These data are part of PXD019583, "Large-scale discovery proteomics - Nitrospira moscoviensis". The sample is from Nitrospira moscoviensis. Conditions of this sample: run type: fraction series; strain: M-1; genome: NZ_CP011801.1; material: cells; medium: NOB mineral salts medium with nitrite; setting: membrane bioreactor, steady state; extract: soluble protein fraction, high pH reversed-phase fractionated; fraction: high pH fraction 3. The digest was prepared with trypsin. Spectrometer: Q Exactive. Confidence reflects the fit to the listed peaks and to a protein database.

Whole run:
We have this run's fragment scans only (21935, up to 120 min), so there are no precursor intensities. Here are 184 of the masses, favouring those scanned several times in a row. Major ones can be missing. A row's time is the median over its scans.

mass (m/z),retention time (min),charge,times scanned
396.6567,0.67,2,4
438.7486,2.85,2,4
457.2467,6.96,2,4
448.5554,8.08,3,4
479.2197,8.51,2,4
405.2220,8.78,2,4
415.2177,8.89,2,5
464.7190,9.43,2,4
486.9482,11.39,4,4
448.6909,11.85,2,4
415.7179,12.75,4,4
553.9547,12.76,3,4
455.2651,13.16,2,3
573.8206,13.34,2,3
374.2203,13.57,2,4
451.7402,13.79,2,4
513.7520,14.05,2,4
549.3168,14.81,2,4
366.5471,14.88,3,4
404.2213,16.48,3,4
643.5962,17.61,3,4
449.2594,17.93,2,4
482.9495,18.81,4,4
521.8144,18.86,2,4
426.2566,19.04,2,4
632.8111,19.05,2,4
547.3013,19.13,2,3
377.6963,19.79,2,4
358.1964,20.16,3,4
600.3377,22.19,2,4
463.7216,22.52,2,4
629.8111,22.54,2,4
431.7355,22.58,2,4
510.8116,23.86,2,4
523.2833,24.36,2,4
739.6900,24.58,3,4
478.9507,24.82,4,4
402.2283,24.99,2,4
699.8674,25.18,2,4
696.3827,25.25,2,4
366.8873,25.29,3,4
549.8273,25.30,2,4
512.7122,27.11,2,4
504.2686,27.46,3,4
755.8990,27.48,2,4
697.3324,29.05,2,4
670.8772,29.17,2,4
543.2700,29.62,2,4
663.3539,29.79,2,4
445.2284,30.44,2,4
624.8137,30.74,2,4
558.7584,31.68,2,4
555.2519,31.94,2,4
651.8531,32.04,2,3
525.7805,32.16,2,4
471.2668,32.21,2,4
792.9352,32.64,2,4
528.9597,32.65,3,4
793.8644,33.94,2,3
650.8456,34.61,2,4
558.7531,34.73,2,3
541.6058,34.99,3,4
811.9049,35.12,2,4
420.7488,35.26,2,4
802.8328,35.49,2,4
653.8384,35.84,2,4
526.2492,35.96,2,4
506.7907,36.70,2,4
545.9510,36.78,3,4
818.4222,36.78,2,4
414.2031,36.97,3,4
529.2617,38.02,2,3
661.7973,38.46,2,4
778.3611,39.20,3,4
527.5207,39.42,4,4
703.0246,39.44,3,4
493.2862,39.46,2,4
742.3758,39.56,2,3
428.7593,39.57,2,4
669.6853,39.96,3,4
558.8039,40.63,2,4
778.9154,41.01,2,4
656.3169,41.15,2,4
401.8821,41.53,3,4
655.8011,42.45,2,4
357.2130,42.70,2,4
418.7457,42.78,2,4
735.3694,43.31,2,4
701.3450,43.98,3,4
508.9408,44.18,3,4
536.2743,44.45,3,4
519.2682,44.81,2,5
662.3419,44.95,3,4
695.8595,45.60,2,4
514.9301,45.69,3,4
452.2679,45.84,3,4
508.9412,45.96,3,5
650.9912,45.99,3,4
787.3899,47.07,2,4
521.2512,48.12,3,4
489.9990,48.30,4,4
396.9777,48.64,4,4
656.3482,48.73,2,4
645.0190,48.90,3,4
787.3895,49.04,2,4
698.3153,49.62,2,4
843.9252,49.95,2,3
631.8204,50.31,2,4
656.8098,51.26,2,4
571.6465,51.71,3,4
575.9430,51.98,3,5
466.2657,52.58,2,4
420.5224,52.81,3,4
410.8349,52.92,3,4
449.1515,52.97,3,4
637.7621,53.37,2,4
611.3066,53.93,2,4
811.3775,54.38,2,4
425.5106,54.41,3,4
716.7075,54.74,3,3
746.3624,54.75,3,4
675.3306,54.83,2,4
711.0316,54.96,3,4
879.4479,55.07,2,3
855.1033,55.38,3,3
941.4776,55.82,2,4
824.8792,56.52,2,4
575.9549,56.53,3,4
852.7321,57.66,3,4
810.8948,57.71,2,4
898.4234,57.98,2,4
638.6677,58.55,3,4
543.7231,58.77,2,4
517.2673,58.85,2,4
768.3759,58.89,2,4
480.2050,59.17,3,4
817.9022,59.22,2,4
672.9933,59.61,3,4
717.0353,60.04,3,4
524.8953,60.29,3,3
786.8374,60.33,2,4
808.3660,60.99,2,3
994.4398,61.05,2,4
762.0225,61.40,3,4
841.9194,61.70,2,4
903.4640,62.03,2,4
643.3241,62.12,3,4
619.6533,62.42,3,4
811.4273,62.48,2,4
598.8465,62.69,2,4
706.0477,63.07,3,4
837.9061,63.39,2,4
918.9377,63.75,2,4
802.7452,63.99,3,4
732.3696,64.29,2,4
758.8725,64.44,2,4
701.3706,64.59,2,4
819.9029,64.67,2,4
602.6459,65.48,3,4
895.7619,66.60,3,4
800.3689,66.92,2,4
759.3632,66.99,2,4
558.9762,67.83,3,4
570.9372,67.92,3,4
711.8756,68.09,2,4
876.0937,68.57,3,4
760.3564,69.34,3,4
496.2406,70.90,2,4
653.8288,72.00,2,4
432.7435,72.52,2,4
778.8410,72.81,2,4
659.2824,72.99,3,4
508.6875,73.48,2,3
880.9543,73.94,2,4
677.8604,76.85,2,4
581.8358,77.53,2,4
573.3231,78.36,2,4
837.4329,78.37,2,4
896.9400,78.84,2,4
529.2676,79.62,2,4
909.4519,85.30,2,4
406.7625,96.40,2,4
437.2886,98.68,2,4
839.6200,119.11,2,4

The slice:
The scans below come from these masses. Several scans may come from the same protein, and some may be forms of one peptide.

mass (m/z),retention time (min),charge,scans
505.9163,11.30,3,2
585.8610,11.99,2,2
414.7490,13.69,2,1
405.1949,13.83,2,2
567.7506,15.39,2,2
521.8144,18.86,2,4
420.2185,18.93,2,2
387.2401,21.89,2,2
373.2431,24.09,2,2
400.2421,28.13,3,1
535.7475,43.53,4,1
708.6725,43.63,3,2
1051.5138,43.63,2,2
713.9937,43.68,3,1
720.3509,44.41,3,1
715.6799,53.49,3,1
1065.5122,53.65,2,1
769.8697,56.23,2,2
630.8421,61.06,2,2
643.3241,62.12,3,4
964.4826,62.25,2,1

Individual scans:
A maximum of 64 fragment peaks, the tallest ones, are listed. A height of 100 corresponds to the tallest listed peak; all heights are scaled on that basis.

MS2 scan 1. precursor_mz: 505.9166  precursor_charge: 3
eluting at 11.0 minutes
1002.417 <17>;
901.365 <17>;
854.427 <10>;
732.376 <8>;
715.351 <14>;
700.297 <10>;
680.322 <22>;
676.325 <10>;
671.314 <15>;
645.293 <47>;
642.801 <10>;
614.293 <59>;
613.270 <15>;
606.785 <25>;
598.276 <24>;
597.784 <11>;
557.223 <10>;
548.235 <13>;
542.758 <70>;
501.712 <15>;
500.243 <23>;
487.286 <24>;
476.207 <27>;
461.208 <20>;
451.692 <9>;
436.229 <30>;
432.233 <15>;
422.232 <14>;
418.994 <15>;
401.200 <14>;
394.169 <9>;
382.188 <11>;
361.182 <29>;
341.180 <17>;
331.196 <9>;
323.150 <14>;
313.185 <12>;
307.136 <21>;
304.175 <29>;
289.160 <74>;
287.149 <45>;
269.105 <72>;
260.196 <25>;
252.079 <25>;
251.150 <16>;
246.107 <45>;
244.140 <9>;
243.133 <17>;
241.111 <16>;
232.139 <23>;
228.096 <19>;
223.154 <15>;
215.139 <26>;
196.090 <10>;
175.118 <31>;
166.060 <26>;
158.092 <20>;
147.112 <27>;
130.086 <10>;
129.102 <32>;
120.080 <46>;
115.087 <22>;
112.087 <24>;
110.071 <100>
Potential peptides:
  FRQPGERPSGDGGR | 99%
From: Lipoprotein (NITMOv2_1951, A0A0K2GBP1)
Fragment ions: [(175.118, "y1"), (232.139, "y2"), (289.160, "y3"), (461.208, "y5"), (548.235, "y6"), (645.293, "y7"), (323.150, "y7²⁺"), (401.200, "y8²⁺"), (542.758, "y11²⁺"), (606.785, "y12²⁺"), (304.175, "b2"), (432.233, "b3"), (715.351, "b6"), (436.229, "b7²⁺"), (614.293, "b11²⁺"), (642.801, "b12²⁺"), (671.314, "b13²⁺"), (158.092, "y1-NH3"), (597.784, "y12-H2O²⁺"), (598.276, "y12-NH3²⁺"), (676.325, "y13-NH3²⁺"), (287.149, "b2-NH3"), (854.427, "b7-NH3"), (500.243, "precursor-NH3³⁺"), (112.087, "Imm-R-NH3"), (120.080, "Imm-F")]
Likely co-fragmented peptide: MHLETGGSSHDEGR, charge 3, m/z 504.89; its peaks: b2 269.105, y3 361.182, b3 382.188, y4 476.207, y5 613.270, y6 700.297, y10 1002.417

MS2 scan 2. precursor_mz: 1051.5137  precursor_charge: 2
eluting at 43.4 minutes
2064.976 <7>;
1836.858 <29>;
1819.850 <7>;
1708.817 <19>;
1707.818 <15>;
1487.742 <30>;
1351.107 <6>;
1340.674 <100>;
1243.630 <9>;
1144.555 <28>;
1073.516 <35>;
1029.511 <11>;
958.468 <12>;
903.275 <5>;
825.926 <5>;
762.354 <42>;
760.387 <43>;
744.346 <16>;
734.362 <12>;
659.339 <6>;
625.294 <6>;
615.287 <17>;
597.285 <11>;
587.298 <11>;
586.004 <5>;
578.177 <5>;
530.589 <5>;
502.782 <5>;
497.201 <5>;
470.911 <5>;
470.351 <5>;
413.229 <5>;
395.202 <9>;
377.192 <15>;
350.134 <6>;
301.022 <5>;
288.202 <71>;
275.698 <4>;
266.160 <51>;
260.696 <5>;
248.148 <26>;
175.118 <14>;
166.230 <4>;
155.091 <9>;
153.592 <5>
Potential peptides:
  HKEGYFPVAPTDTQQDIR | 99%
From: Glutamine synthetase (glnA, A0A0K2G9R8)
Fragment ions: [(175.118, "y1"), (288.202, "y2"), (659.339, "y5"), (760.387, "y6"), (1073.516, "y9"), (1144.555, "y10"), (1243.630, "y11"), (1340.674, "y12"), (1487.742, "y13"), (1707.818, "y15"), (1836.858, "y16"), (266.160, "b2"), (395.202, "b3"), (615.287, "b5"), (762.354, "b6"), (958.468, "b8"), (1029.511, "b9"), (1819.850, "y16-NH3"), (248.148, "b2-H2O"), (377.192, "b3-H2O"), (744.346, "b6-H2O"), (734.362, "a6"), (350.134, "EGY internal"), (497.201, "EGYF internal"), (1708.817, "y15 M+1")]

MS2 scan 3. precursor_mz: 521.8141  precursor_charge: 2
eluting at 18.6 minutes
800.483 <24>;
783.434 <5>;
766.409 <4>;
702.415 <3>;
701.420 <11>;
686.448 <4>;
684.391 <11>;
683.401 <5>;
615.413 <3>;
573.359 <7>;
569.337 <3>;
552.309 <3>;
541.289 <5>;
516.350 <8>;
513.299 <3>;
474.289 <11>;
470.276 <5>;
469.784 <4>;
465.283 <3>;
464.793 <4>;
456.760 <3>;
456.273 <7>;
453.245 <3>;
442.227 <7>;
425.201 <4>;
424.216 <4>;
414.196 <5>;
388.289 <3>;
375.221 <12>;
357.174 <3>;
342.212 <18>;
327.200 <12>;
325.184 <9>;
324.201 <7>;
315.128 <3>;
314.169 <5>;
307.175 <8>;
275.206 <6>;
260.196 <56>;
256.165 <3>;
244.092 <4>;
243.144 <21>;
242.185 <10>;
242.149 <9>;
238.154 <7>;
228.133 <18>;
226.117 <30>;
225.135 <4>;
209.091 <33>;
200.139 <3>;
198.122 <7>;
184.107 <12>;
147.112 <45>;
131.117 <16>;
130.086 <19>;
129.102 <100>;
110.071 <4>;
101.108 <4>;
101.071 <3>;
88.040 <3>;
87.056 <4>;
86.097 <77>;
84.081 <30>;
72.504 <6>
Potential peptides:
  NKVQVVDLK | 99%
From: Glutamine synthetase (glnA, A0A0K2G9R8)
Fragment ions: [(147.112, "y1"), (260.196, "y2"), (375.221, "y3"), (474.289, "y4"), (573.359, "y5"), (701.420, "y6"), (800.483, "y7"), (464.793, "y8²⁺"), (243.144, "b2"), (342.212, "b3"), (569.337, "b5"), (783.434, "b7"), (129.102, "y1-H2O"), (130.086, "y1-NH3"), (242.185, "y2-H2O"), (683.401, "y6-H2O"), (684.391, "y6-NH3"), (225.135, "b2-H2O"), (226.117, "b2-NH3"), (324.201, "b3-H2O"), (325.184, "b3-NH3"), (453.245, "b4-NH3"), (552.309, "b5-NH3"), (766.409, "b7-NH3"), (87.056, "a1"), (513.299, "precursor-NH3²⁺"), (200.139, "VQ-CO internal"), (228.133, "VQ internal"), (314.169, "VVD internal"), (327.200, "VQV internal"), (442.227, "QVVD internal"), (84.081, "Imm-K-NH3"), (86.097, "Imm-L/I"), (88.040, "Imm-D"), (101.071, "Imm-Q"), (101.108, "Imm-K")]

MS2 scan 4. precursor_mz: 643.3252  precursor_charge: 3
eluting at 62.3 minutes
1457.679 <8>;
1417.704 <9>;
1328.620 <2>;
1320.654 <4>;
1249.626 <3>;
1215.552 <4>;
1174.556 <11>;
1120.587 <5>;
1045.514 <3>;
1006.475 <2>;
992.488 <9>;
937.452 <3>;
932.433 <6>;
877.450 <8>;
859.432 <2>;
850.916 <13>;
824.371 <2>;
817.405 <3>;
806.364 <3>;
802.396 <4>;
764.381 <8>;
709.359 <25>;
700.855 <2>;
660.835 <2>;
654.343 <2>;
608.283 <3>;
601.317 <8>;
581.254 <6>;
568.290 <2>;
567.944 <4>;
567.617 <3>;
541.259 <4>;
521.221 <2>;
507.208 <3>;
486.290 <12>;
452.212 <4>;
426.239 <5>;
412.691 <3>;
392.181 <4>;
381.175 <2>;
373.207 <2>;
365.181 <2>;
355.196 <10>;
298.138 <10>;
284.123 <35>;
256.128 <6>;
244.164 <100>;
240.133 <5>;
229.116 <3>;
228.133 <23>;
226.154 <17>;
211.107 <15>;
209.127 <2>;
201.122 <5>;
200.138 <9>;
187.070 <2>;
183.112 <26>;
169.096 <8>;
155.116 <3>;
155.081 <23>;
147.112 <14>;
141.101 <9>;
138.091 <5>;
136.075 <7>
Potential peptides:
  INPGEPAEKDLYDLEPK | 99%
From: Glutamine synthetase (glnA, A0A0K2G9R8)
Fragment ions: [(147.112, "y1"), (244.164, "y2"), (373.207, "y3"), (486.290, "y4"), (601.317, "y5"), (764.381, "y6"), (992.488, "y8"), (1120.587, "y9"), (1249.626, "y10"), (1320.654, "y11"), (660.835, "y11²⁺"), (1417.704, "y12"), (709.359, "y12²⁺"), (802.396, "y14²⁺"), (850.916, "y15²⁺"), (567.617, "y15³⁺"), (228.133, "b2"), (226.154, "y2-H2O"), (355.196, "y3-H2O"), (700.855, "y12-NH3²⁺"), (211.107, "b2-NH3"), (365.181, "b4-NH3"), (200.138, "a2"), (141.101, "PA-CO internal"), (155.081, "PG internal"), (169.096, "PA internal"), (187.070, "GE internal"), (201.122, "DL-CO internal"), (229.116, "DL internal"), (284.123, "PGE internal"), (298.138, "EPA internal"), (381.175, "PGEP internal"), (392.181, "DLY internal"), (452.212, "PGEPA internal"), (507.208, "DLYD internal"), (521.221, "YDLE internal"), (541.259, "PAEKD internal"), (581.254, "PGEPAE internal"), (654.343, "PAEKDL internal"), (136.075, "Imm-Y")]

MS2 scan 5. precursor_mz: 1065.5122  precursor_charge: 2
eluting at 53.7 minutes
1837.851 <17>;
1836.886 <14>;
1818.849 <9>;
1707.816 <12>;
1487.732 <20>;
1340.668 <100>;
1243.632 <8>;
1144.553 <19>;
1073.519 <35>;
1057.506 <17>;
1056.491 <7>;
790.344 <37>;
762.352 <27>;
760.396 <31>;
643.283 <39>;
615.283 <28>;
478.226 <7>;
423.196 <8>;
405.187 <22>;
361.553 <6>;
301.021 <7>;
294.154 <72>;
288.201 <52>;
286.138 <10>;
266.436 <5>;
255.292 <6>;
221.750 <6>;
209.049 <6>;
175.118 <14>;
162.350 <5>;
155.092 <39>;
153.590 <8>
Against scan 2, this peptide measures about 28.00 Da heavier. Recurring here: scan 2's y6, y9, y10, y11, y12, y13, y15 and y16. Shifted by that mass: scan 2's b2 to 294.154, b3 to 423.196, b5 to 643.283, b6 to 790.344, b9 to 1057.506.
Potential peptides:
  (+27.99)-HKEGYFPVAPTDTQQDIR | 75%
  HK(+27.99)EGYFPVAPTDTQQDIR | 10%
From: Glutamine synthetase (glnA, A0A0K2G9R8)
Fragment ions, assuming the first: [(175.118, "y1"), (288.201, "y2"), (760.396, "y6"), (1073.519, "y9"), (1144.553, "y10"), (1243.632, "y11"), (1340.668, "y12"), (1487.732, "y13"), (1707.816, "y15"), (1836.886, "y16"), (294.154, "b2"), (423.196, "b3"), (643.283, "b5"), (790.344, "b6"), (1057.506, "b9"), (1818.849, "y16-H2O"), (405.187, "b3-H2O"), (615.283, "a5"), (762.352, "a6"), (1056.491, "precursor-H2O²⁺"), (478.226, "KEGY internal")]

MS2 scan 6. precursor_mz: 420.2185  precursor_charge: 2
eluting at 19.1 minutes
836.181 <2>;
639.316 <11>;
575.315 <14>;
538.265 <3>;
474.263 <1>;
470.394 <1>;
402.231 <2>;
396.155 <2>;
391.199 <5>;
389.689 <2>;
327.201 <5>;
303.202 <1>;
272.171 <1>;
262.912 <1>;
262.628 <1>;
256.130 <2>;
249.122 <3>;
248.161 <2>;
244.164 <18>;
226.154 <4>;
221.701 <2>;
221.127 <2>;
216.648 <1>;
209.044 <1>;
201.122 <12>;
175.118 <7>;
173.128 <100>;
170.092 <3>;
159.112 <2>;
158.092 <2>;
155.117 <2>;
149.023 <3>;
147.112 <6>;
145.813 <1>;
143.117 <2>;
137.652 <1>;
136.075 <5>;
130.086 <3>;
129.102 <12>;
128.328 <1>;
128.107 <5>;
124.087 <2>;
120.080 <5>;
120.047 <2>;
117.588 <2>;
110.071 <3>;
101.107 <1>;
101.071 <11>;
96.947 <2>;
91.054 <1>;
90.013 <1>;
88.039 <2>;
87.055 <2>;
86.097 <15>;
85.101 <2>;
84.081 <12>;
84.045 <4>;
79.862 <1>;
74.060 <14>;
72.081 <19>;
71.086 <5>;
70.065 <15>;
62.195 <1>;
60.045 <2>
Potential peptides:
  TVTFM(+15.99)PK | 99%
From: Glutamine synthetase (glnA, A0A0K2G9R8)
Fragment ions: [(147.112, "y1"), (244.164, "y2"), (391.199, "y3"), (538.265, "y4"), (639.316, "y5"), (201.122, "b2"), (129.102, "y1-H2O"), (130.086, "y1-NH3"), (226.154, "y2-H2O"), (327.201, "y3-CH4SO"), (575.315, "y5-CH4SO"), (74.060, "a1"), (173.128, "a2"), (221.127, "TF-CO internal"), (249.122, "TF internal"), (396.155, "TFM(+15.99) internal"), (70.065, "Imm-P"), (72.081, "Imm-V"), (84.081, "Imm-K-NH3"), (101.107, "Imm-K"), (120.080, "Imm-F")]

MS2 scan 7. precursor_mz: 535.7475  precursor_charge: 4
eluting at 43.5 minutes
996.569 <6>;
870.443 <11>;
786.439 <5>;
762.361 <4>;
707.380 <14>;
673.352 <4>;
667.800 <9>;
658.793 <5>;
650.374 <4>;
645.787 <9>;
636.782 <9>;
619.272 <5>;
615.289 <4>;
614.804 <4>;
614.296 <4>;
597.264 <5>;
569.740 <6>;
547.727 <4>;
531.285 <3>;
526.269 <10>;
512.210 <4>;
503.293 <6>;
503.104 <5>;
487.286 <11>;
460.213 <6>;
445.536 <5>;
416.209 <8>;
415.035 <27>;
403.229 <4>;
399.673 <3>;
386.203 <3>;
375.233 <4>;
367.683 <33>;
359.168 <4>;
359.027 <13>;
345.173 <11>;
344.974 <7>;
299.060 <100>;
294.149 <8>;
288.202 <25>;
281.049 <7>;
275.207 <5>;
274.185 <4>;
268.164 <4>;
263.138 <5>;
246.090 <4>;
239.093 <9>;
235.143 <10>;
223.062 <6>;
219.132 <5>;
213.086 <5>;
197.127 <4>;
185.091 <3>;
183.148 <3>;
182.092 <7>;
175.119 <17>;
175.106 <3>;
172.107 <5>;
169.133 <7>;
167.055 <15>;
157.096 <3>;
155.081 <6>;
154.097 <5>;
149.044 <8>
Potential peptides:
  HKEGYFPVAPTDTQQDIR and a calcium ion in place of two protons (+37.947 Da), position not fixed by the fragments | 40%
  other | 60%
From: Glutamine synthetase (glnA, A0A0K2G9R8), if the peptide is right
Fragment ions: [(175.119, "y1"), (288.202, "y2"), (403.229, "y3"), (531.285, "y4"), (615.289, "b5"), (762.361, "b6"), (386.203, "y3-NH3"), (547.727, "y9-NH3²⁺")]

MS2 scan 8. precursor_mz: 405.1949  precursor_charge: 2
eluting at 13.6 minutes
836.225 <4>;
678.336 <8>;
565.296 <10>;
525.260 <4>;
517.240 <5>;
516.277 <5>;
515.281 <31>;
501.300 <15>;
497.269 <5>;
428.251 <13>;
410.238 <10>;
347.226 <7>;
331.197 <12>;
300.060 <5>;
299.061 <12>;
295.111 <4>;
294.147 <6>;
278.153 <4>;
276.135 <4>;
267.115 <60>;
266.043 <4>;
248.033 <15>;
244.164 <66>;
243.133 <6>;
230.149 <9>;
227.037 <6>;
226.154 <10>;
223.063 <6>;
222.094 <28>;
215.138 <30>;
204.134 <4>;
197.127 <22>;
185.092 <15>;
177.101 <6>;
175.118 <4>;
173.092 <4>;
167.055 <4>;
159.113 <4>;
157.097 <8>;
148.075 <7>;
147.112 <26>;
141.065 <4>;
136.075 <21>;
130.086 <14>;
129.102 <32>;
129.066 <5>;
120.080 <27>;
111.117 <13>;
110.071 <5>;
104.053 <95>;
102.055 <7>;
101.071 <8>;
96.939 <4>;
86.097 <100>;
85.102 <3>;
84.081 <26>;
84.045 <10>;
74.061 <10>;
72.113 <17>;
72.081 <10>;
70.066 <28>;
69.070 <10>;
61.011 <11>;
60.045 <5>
Potential peptides:
  MYSPSPK | 99%
From: Glutamine synthetase (glnA, A0A0K2G9R8)
Fragment ions: [(147.112, "y1"), (244.164, "y2"), (331.197, "y3"), (428.251, "y4"), (515.281, "y5"), (678.336, "y6"), (295.111, "b2"), (129.102, "y1-H2O"), (130.086, "y1-NH3"), (226.154, "y2-H2O"), (410.238, "y4-H2O"), (497.269, "y5-H2O"), (267.115, "a2"), (157.097, "SP-CO internal"), (185.092, "SP internal"), (60.045, "Imm-S"), (70.066, "Imm-P"), (84.081, "Imm-K-NH3"), (104.053, "Imm-M"), (136.075, "Imm-Y")]

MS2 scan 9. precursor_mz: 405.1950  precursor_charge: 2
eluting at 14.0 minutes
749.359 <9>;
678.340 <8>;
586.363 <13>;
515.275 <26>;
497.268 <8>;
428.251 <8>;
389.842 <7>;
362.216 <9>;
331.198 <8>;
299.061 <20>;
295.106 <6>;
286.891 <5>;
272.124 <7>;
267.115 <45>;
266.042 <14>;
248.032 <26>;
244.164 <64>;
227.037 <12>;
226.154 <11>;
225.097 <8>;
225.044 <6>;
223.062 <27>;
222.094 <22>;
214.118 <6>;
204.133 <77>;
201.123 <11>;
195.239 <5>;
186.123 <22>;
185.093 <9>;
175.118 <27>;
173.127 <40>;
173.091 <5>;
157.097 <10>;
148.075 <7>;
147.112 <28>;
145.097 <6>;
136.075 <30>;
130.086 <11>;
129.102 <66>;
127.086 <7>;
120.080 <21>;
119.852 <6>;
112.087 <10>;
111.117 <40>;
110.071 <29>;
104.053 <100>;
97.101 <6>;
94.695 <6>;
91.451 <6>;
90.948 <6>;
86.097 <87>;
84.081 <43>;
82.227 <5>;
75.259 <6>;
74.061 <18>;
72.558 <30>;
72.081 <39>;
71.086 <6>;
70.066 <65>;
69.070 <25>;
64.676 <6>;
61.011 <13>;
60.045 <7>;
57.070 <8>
The same precursor as scan 8 and at about the same time. Shared peaks include that scan's b2, y1, y2, y3, y4, y5 and y6.
Potential peptides:
  MYSPSPK | 99%
From: Glutamine synthetase (glnA, A0A0K2G9R8)
Fragment ions: [(147.112, "y1"), (244.164, "y2"), (331.198, "y3"), (428.251, "y4"), (515.275, "y5"), (678.340, "y6"), (295.106, "b2"), (129.102, "y1-H2O"), (130.086, "y1-NH3"), (226.154, "y2-H2O"), (497.268, "y5-H2O"), (267.115, "a2"), (272.124, "SPS internal"), (60.045, "Imm-S"), (70.066, "Imm-P"), (84.081, "Imm-K-NH3"), (104.053, "Imm-M"), (136.075, "Imm-Y")]

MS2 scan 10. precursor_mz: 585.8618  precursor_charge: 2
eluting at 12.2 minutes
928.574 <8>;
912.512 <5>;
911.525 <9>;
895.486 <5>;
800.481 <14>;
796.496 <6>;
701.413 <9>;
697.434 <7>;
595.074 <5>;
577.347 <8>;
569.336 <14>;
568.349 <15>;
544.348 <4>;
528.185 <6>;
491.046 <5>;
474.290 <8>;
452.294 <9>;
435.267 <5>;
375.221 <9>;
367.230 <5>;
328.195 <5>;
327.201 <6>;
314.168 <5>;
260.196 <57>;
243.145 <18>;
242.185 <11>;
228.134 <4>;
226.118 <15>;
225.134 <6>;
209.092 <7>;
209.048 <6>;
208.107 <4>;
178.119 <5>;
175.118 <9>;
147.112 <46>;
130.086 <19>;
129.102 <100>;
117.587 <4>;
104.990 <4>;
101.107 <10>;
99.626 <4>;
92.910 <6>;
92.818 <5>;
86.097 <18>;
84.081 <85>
Against scan 3, the neutral mass is about 128.10 Da heavier. Recurring here: that scan's y1, y2, y3, y4, y6 and y7. Shifted by that mass: that scan's b5 to 697.434 (b6 here), b7 to 911.525 (b8 here).
Potential peptides:
  KNKVQVVDLK | 99%
From: Glutamine synthetase (glnA, A0A0K2G9R8)
Fragment ions: [(147.112, "y1"), (260.196, "y2"), (375.221, "y3"), (474.290, "y4"), (701.413, "y6"), (800.481, "y7"), (928.574, "y8"), (243.145, "b2"), (697.434, "b6"), (796.496, "b7"), (911.525, "b8"), (129.102, "y1-H2O"), (130.086, "y1-NH3"), (242.185, "y2-H2O"), (225.134, "b2-H2O"), (226.118, "b2-NH3"), (452.294, "b4-H2O"), (101.107, "a1"), (577.347, "precursor-NH3²⁺"), (228.134, "VQ internal"), (314.168, "VVD internal"), (327.201, "VQV internal"), (84.081, "Imm-K-NH3"), (86.097, "Imm-L/I")]

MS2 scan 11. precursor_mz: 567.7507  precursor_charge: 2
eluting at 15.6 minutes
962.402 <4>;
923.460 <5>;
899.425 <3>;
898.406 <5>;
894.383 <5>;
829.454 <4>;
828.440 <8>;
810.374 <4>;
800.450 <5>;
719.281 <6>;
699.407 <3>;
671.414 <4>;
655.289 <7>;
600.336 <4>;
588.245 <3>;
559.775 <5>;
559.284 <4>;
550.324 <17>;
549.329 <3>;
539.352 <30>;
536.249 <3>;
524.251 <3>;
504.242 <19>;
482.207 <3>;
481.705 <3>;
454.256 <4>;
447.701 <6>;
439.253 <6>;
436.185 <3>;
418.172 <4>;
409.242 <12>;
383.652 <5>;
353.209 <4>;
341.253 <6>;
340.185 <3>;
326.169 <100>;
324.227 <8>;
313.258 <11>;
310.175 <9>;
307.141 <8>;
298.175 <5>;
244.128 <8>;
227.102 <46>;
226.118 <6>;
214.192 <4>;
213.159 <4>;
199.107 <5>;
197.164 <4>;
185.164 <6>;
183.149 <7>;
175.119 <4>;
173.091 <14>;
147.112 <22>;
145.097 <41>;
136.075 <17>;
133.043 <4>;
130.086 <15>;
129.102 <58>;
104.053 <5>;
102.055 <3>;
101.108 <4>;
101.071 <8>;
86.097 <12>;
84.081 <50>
Potential peptides:
  TADKMM(+15.99)MYK | 60%
  TADKMMM(+15.99)YK | 35%
From: Glutamine synthetase (glnA, A0A0K2G9R8)
Fragment ions, assuming the first: [(147.112, "y1"), (310.175, "y2"), (588.245, "y4"), (719.281, "y5"), (962.402, "y7"), (481.705, "y7²⁺"), (173.091, "b2"), (129.102, "y1-H2O"), (130.086, "y1-NH3"), (524.251, "y4-CH4SO"), (655.289, "y5-CH4SO"), (898.406, "y7-CH4SO"), (145.097, "a2"), (84.081, "Imm-K-NH3"), (101.108, "Imm-K"), (104.053, "Imm-M"), (136.075, "Imm-Y"), (482.207, "y7²⁺ M+1")]

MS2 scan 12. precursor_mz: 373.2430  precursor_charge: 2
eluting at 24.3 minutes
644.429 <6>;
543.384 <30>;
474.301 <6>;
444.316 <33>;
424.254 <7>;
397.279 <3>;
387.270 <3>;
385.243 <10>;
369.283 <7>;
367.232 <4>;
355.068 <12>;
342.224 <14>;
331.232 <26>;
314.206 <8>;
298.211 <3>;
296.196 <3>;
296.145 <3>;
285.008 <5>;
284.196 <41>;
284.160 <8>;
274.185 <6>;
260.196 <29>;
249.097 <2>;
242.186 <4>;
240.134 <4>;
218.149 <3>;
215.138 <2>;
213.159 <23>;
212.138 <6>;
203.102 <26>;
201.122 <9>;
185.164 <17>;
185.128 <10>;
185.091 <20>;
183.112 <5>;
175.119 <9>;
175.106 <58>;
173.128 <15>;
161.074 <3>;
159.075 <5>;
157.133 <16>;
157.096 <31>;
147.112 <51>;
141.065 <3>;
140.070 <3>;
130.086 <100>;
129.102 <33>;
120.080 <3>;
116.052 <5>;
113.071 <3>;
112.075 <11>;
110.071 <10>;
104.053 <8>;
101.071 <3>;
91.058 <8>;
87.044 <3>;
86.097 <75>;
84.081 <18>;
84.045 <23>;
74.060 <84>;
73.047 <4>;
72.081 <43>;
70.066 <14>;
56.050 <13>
Potential peptides:
  TTGIILK | 85%
  other | 15%
From: DNA repair protein RecO (recO, A0A0K2GFT7)
Fragment ions: [(147.112, "y1"), (260.196, "y2"), (543.384, "y5"), (644.429, "y6"), (203.102, "b2"), (129.102, "y1-H2O"), (130.086, "y1-NH3"), (242.186, "y2-H2O"), (314.206, "y6-NH3²⁺"), (185.091, "b2-H2O"), (74.060, "a1"), (175.106, "a2"), (141.065, "TG-H2O internal"), (159.075, "TG internal"), (284.196, "GII internal"), (385.243, "TGII internal"), (397.279, "GIIL internal"), (84.081, "Imm-K-NH3"), (86.097, "Imm-L/I")]

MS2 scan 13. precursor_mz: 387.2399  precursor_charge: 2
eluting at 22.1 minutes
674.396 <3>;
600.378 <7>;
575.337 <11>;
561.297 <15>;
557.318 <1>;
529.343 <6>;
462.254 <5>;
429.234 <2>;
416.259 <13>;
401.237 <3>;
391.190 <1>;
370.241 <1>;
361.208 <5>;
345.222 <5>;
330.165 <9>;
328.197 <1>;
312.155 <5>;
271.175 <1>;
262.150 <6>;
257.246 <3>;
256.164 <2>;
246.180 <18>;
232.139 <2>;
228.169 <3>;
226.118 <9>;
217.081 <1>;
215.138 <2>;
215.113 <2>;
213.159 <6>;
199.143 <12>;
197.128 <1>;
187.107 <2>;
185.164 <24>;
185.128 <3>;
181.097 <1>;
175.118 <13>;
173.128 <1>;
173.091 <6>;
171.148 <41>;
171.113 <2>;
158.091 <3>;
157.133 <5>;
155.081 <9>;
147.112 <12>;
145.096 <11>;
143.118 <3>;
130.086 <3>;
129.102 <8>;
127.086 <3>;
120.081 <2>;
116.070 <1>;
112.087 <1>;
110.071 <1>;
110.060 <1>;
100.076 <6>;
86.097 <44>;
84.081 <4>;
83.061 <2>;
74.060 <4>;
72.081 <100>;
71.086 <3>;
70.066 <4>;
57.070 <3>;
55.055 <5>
Potential peptides:
  VVLTDVK | 99%
From: BFN domain-containing protein (NITMOv2_1763, A0A0K2GB60)
Fragment ions: [(147.112, "y1"), (246.180, "y2"), (361.208, "y3"), (462.254, "y4"), (575.337, "y5"), (199.143, "b2"), (129.102, "y1-H2O"), (130.086, "y1-NH3"), (228.169, "y2-H2O"), (171.148, "a2"), (185.164, "VL-CO internal"), (197.128, "LT-H2O internal"), (213.159, "VL internal"), (215.138, "LT internal"), (217.081, "TD internal"), (312.155, "LTD-H2O internal"), (330.165, "LTD internal"), (429.234, "VLTD internal"), (72.081, "Imm-V"), (74.060, "Imm-T"), (84.081, "Imm-K-NH3"), (86.097, "Imm-L/I")]

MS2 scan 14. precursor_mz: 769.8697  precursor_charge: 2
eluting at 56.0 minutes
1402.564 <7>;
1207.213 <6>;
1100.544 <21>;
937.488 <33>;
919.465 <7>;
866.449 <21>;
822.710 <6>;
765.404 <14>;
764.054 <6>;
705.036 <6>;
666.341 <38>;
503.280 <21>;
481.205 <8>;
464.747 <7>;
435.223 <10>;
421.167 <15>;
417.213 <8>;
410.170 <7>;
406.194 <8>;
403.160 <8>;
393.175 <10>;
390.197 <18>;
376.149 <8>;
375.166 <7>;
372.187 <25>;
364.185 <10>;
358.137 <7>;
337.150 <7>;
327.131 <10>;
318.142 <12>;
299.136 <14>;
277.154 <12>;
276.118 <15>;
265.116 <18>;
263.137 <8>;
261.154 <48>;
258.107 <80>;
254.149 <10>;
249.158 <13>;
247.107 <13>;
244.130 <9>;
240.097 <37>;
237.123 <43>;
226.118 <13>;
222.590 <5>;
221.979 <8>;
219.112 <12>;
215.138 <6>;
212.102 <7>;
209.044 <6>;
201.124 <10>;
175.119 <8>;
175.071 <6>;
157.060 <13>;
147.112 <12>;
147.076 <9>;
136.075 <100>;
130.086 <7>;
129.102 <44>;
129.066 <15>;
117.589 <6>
Potential peptides:
  SSTYYATVYLENK | 99%
From: BFN domain-containing protein (NITMOv2_1763, A0A0K2GB60)
Fragment ions: [(147.112, "y1"), (261.154, "y2"), (390.197, "y3"), (503.280, "y4"), (666.341, "y5"), (765.404, "y6"), (866.449, "y7"), (937.488, "y8"), (1100.544, "y9"), (175.071, "b2"), (276.118, "b3"), (129.102, "y1-H2O"), (130.086, "y1-NH3"), (244.130, "y2-NH3"), (372.187, "y3-H2O"), (919.465, "y8-H2O"), (157.060, "b2-H2O"), (258.107, "b3-H2O"), (421.167, "b4-H2O"), (147.076, "a2"), (201.124, "TV internal"), (237.123, "TY-CO internal"), (247.107, "TY-H2O internal"), (249.158, "YL-CO internal"), (263.137, "VY internal"), (265.116, "TY internal"), (277.154, "YL internal"), (299.136, "YY-CO internal"), (327.131, "YY internal"), (364.185, "TVY internal"), (406.194, "YLE internal"), (435.223, "YATV internal"), (136.075, "Imm-Y")]

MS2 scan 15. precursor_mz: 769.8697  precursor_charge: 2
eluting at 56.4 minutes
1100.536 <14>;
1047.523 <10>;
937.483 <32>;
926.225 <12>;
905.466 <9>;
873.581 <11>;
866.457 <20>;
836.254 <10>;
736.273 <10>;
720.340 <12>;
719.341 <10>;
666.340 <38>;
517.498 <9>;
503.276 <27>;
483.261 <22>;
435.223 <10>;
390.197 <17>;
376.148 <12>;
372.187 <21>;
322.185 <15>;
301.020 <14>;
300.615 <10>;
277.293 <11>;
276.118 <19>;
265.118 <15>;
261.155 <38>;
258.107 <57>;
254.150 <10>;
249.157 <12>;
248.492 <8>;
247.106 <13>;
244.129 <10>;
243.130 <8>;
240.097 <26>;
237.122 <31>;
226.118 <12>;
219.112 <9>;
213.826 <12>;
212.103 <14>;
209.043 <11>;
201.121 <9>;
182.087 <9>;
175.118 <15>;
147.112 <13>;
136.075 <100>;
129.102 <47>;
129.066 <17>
The same precursor as scan 14 and at about the same time. Recurring here: that scan's b3, y1, y2, y3, y4, y5, y7 and y8.
Potential peptides:
  SSTYYATVYLENK | 99%
From: BFN domain-containing protein (NITMOv2_1763, A0A0K2GB60)
Fragment ions: [(147.112, "y1"), (261.155, "y2"), (390.197, "y3"), (503.276, "y4"), (666.340, "y5"), (866.457, "y7"), (937.483, "y8"), (276.118, "b3"), (129.102, "y1-H2O"), (244.129, "y2-NH3"), (372.187, "y3-H2O"), (258.107, "b3-H2O"), (201.121, "TV internal"), (237.122, "TY-CO internal"), (247.106, "TY-H2O internal"), (265.118, "TY internal"), (435.223, "YATV internal"), (136.075, "Imm-Y")]

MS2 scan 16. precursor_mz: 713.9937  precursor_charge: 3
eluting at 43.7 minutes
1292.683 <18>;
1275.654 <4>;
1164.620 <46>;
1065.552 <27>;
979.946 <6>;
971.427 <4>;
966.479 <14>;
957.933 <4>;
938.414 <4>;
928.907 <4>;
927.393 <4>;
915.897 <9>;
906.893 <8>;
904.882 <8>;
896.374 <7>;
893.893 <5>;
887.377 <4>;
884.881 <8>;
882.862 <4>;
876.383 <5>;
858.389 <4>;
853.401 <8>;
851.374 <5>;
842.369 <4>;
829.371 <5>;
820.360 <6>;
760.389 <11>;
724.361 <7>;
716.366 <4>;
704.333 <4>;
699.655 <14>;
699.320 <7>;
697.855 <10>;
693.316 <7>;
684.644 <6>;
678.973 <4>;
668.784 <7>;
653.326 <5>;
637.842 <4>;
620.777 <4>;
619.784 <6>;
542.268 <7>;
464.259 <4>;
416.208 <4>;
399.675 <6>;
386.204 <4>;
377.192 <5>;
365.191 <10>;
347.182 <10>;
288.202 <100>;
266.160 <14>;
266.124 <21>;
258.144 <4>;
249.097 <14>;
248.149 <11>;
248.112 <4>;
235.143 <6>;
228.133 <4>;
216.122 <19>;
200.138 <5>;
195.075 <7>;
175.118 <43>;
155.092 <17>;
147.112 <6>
Potential peptides:
  HKEGYFPVAPTDTQQDIR, carrying a calcium ion in place of two protons (+37.947 Da) at an undetermined site | 30%
  other | 70%
From: Glutamine synthetase (glnA, A0A0K2G9R8), if the peptide is right
Fragment ions: [(175.118, "y1"), (288.202, "y2"), (760.389, "y6"), (266.160, "b2"), (386.204, "y3-NH3"), (928.907, "y16-H2O²⁺"), (248.149, "b2-H2O"), (377.192, "b3-H2O"), (842.369, "b7-NH3")]

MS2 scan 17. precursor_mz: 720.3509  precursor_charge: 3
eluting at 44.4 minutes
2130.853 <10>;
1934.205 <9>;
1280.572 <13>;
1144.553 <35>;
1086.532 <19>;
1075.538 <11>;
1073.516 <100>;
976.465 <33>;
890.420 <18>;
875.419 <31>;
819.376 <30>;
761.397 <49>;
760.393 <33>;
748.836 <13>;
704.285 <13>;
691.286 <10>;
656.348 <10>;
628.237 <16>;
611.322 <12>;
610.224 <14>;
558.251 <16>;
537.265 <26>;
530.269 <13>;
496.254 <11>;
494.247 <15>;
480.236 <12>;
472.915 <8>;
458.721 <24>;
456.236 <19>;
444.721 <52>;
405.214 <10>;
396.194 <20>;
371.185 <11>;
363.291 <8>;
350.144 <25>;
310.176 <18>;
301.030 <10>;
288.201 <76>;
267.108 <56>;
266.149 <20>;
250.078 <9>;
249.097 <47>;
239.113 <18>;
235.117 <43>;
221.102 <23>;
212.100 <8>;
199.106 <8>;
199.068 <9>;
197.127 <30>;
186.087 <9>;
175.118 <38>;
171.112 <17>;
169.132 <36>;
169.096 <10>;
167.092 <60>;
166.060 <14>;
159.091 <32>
Potential peptides:
  H(+57.02)KEGYFPVAPTDTQQDIR | 25%
  HK(+57.02)EGYFPVAPTDTQQDIR | 25%
  (+57.02)-HKEGYFPVAPTDTQQDIR | 10%
  HKE(+57.02)GYFPVAPTDTQQDIR | 5%
  other | 35%
From: Glutamine synthetase (glnA, A0A0K2G9R8), if the peptide is right
Fragment ions, assuming the first: [(175.118, "y1"), (288.201, "y2"), (266.149, "y4²⁺"), (760.393, "y6"), (875.419, "y7"), (976.465, "y8"), (1073.516, "y9"), (537.265, "y9²⁺"), (1144.553, "y10"), (819.376, "b6"), (458.721, "b7²⁺"), (1086.532, "b9"), (167.092, "a1")]

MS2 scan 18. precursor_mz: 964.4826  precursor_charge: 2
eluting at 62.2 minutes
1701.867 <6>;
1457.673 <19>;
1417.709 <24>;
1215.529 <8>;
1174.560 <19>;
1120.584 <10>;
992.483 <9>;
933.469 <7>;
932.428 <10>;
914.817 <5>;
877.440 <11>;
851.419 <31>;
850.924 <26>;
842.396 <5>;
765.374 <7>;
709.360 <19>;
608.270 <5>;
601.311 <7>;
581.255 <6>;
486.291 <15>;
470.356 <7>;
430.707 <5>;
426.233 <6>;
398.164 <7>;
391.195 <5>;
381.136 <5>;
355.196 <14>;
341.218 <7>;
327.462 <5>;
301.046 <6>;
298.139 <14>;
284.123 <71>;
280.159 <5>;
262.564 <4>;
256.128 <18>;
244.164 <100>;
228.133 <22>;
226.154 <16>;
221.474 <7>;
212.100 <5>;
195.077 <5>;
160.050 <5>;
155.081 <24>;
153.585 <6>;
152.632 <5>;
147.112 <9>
The same neutral mass as scan 4, in a different charge state and at about the same time. The peaks in common include that scan's y2, y4, y5, y8, y9, y12, y12²⁺ and y15²⁺.
Potential peptides:
  INPGEPAEKDLYDLEPK | 99%
From: Glutamine synthetase (glnA, A0A0K2G9R8)
Fragment ions: [(147.112, "y1"), (244.164, "y2"), (486.291, "y4"), (601.311, "y5"), (992.483, "y8"), (1120.584, "y9"), (1417.709, "y12"), (709.360, "y12²⁺"), (850.924, "y15²⁺"), (228.133, "b2"), (226.154, "y2-H2O"), (355.196, "y3-H2O"), (765.374, "y13-NH3²⁺"), (842.396, "y15-NH3²⁺"), (155.081, "PG internal"), (212.100, "NP internal"), (284.123, "PGE internal"), (298.139, "EPA internal"), (398.164, "NPGE internal"), (426.233, "PAEK internal"), (581.255, "PGEPAE internal"), (851.419, "y15²⁺ M+1")]

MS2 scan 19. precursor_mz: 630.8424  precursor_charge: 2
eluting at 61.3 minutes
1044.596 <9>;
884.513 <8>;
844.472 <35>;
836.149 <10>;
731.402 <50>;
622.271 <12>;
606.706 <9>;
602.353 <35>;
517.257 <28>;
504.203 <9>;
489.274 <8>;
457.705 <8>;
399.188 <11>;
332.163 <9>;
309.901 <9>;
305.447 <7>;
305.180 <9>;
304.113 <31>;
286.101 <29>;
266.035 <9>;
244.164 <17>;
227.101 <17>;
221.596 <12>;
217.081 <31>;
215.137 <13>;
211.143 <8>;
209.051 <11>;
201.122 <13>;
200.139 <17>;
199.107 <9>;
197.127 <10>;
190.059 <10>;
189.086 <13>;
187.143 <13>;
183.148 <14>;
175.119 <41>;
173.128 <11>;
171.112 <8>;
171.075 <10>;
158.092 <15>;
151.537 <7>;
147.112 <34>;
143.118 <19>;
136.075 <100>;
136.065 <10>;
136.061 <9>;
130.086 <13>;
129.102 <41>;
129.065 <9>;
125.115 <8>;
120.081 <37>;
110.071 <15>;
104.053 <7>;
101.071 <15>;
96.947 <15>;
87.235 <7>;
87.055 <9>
Potential peptides:
  TDSLIELTVNR | 99%
From: BFN domain-containing protein (NITMOv2_1763, A0A0K2GB60)
Fragment ions: [(175.119, "y1"), (489.274, "y4"), (602.353, "y5"), (731.402, "y6"), (844.472, "y7"), (1044.596, "y9"), (217.081, "b2"), (304.113, "b3"), (158.092, "y1-NH3"), (286.101, "b3-H2O"), (399.188, "b4-H2O"), (189.086, "a2"), (87.055, "Imm-N")]

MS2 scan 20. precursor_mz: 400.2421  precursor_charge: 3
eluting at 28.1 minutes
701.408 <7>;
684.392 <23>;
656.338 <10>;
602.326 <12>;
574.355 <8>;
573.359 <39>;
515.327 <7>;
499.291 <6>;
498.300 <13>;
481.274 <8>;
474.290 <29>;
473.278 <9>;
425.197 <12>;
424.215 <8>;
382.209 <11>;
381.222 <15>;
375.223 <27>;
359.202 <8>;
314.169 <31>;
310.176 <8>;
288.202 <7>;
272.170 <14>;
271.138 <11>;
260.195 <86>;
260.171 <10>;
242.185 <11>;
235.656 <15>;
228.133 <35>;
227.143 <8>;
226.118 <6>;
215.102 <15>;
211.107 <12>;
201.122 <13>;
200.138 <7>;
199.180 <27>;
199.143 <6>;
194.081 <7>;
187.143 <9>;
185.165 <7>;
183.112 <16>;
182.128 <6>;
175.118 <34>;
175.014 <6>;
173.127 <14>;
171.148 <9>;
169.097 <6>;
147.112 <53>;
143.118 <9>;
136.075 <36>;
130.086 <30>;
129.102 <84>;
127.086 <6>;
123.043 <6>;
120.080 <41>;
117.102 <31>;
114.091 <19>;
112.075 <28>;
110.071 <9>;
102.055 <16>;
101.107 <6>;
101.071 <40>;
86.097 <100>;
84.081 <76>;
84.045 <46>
Potential peptides:
  K(+27.99)NKVQVVDLK | 45%
  (+27.99)-KNKVQVVDLK | 30%
  KNK(+27.99)VQVVDLK | 15%
From: Glutamine synthetase (glnA, A0A0K2G9R8)
Fragment ions, assuming the first: [(147.112, "y1"), (260.195, "y2"), (375.223, "y3"), (474.290, "y4"), (573.359, "y5"), (271.138, "b2"), (136.075, "b2²⁺"), (498.300, "b4"), (130.086, "y1-NH3"), (242.185, "y2-H2O"), (684.392, "y6-NH3"), (381.222, "b3-H2O"), (382.209, "b3-NH3"), (481.274, "b4-NH3"), (129.102, "a1"), (171.148, "VV-CO internal"), (199.143, "VV internal"), (200.138, "VQ-CO internal"), (215.102, "VD internal"), (228.133, "VQ internal"), (314.169, "VVD internal"), (84.045, "Imm-Q-NH3"), (84.081, "Imm-K-NH3"), (86.097, "Imm-L/I"), (101.071, "Imm-Q"), (101.107, "Imm-K")]

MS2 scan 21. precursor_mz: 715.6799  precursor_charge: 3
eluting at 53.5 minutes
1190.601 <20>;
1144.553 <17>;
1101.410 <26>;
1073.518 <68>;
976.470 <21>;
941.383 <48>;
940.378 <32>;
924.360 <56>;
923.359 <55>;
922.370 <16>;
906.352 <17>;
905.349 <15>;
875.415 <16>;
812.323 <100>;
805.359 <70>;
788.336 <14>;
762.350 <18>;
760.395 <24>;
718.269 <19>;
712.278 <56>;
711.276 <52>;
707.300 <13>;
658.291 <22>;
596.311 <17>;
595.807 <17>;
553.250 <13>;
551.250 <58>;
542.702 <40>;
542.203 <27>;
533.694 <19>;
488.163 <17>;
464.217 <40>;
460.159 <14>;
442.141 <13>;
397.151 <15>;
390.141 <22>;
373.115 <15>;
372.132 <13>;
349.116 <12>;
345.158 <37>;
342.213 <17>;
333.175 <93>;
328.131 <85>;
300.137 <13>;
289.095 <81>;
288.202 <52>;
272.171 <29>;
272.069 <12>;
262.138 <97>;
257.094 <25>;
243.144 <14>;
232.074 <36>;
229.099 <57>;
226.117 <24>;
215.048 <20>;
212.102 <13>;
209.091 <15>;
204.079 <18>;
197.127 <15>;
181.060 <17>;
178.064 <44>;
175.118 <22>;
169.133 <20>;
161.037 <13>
Relative to scan 2, this peptide measures about 43.01 Da heavier. The peaks in common include scan 2's y1, y2, y6, y9 and y10. Shifted by that mass: that scan's b5 to 658.291, b6 to 805.359.
Potential peptides:
  (+43.01)-HKEGYFPVAPTDTQQDIR | 70%
  other | 30%
From: Glutamine synthetase (glnA, A0A0K2G9R8), if the peptide is right
Fragment ions: [(175.118, "y1"), (288.202, "y2"), (760.395, "y6"), (875.415, "y7"), (976.470, "y8"), (1073.518, "y9"), (1144.553, "y10"), (658.291, "b5"), (805.359, "b6"), (788.336, "b6-NH3")]

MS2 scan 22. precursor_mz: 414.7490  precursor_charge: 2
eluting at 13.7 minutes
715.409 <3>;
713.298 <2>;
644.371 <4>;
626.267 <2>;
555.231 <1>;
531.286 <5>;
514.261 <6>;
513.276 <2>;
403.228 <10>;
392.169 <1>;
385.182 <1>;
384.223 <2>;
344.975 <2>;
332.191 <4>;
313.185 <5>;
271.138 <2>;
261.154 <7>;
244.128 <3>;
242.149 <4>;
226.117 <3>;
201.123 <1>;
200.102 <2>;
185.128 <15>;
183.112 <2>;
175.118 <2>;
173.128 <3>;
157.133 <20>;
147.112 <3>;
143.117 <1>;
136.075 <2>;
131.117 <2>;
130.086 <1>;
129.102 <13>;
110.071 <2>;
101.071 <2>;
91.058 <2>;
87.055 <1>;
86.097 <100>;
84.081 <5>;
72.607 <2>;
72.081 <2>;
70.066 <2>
Potential peptides:
  LAIQAANK | 99%
From: Lipoprotein (NITMOv2_1951, A0A0K2GBP1)
Fragment ions: [(147.112, "y1"), (261.154, "y2"), (332.191, "y3"), (403.228, "y4"), (531.286, "y5"), (644.371, "y6"), (715.409, "y7"), (185.128, "b2"), (129.102, "y1-H2O"), (130.086, "y1-NH3"), (244.128, "y2-NH3"), (514.261, "y5-NH3"), (157.133, "a2"), (200.102, "QA internal"), (242.149, "IQ internal"), (271.138, "QAA internal"), (313.185, "AIQ internal"), (384.223, "AIQA internal"), (385.182, "QAAN internal"), (84.081, "Imm-K-NH3"), (86.097, "Imm-L/I"), (87.055, "Imm-N"), (101.071, "Imm-Q")]

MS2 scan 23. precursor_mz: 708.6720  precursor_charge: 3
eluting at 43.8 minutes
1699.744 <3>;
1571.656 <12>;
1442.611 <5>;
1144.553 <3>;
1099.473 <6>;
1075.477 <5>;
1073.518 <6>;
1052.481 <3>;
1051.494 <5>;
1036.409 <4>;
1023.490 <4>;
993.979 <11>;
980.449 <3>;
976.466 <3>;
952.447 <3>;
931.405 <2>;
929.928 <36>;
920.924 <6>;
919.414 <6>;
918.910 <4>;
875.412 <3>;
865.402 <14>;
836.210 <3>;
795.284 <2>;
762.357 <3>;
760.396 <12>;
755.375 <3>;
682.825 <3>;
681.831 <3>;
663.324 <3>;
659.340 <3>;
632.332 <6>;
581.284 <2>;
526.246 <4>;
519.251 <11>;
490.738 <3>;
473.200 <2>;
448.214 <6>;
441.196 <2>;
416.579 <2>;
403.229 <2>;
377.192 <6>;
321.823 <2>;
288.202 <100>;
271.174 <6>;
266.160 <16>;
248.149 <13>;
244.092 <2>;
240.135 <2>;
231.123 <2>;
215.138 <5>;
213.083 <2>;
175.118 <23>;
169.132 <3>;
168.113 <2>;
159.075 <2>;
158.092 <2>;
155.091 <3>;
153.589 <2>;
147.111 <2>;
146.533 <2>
Potential peptides: none found

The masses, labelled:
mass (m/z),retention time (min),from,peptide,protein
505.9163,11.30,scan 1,FRQPGERPSGDGGR,Lipoprotein (A0A0K2GBP1)
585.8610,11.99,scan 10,KNKVQVVDLK,glnA
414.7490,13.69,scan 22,LAIQAANK,Lipoprotein (A0A0K2GBP1)
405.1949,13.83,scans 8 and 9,MYSPSPK,glnA
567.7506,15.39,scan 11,TADKMM(+15.99)MYK (site uncertain),glnA
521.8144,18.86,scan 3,NKVQVVDLK,glnA
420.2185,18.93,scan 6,TVTFM(+15.99)PK,glnA
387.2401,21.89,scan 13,VVLTDVK,BFN domain-containing protein (A0A0K2GB60)
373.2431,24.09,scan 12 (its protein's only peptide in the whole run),TTGIILK,recO (rests on one peptide)
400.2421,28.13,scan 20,K(+27.99)NKVQVVDLK (site uncertain),glnA
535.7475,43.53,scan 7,"HKEGYFPVAPTDTQQDIR and a calcium ion in place of two protons (+37.947 Da), position not fixed by the fragments (only a guess)","glnA, if the peptide is right"
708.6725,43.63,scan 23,unassigned,-
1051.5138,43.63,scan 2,HKEGYFPVAPTDTQQDIR,glnA
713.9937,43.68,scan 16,"HKEGYFPVAPTDTQQDIR plus a calcium ion in place of two protons (+37.947 Da), site not determined (only a guess)","glnA, if the peptide is right"
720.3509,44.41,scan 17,H(+57.02)KEGYFPVAPTDTQQDIR (only a guess),"glnA, if the peptide is right"
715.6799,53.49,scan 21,(+43.01)-HKEGYFPVAPTDTQQDIR (uncertain),"glnA, if the peptide is right"
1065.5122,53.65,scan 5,(+27.99)-HKEGYFPVAPTDTQQDIR (site uncertain),glnA
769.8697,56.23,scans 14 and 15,SSTYYATVYLENK,BFN domain-containing protein (A0A0K2GB60)
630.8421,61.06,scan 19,TDSLIELTVNR,BFN domain-containing protein (A0A0K2GB60)
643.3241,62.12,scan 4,INPGEPAEKDLYDLEPK,glnA
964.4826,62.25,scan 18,INPGEPAEKDLYDLEPK,glnA

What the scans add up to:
- Scans 1 and 22: 2 peptides of Lipoprotein (NITMOv2_1951, A0A0K2GBP1). These scans cover residues 138-145 and 198-211 of its 211 residues.
- Scans 2, 3, 4, 5, 6, 8, 9, 10, 11, 18 and 20: 7 peptides of Glutamine synthetase (glnA, A0A0K2G9R8). These scans cover residues 12-21, 174-191, 230-238, 251-257, 346-352 and 386-402 of its 469 residues. Scans 7, 16, 17 and 21 may belong here too.
- Scans 13, 14, 15 and 19: 3 peptides of BFN domain-containing protein (NITMOv2_1763, A0A0K2GB60). These scans cover residues 9-19 and 87-106 of its 162 residues.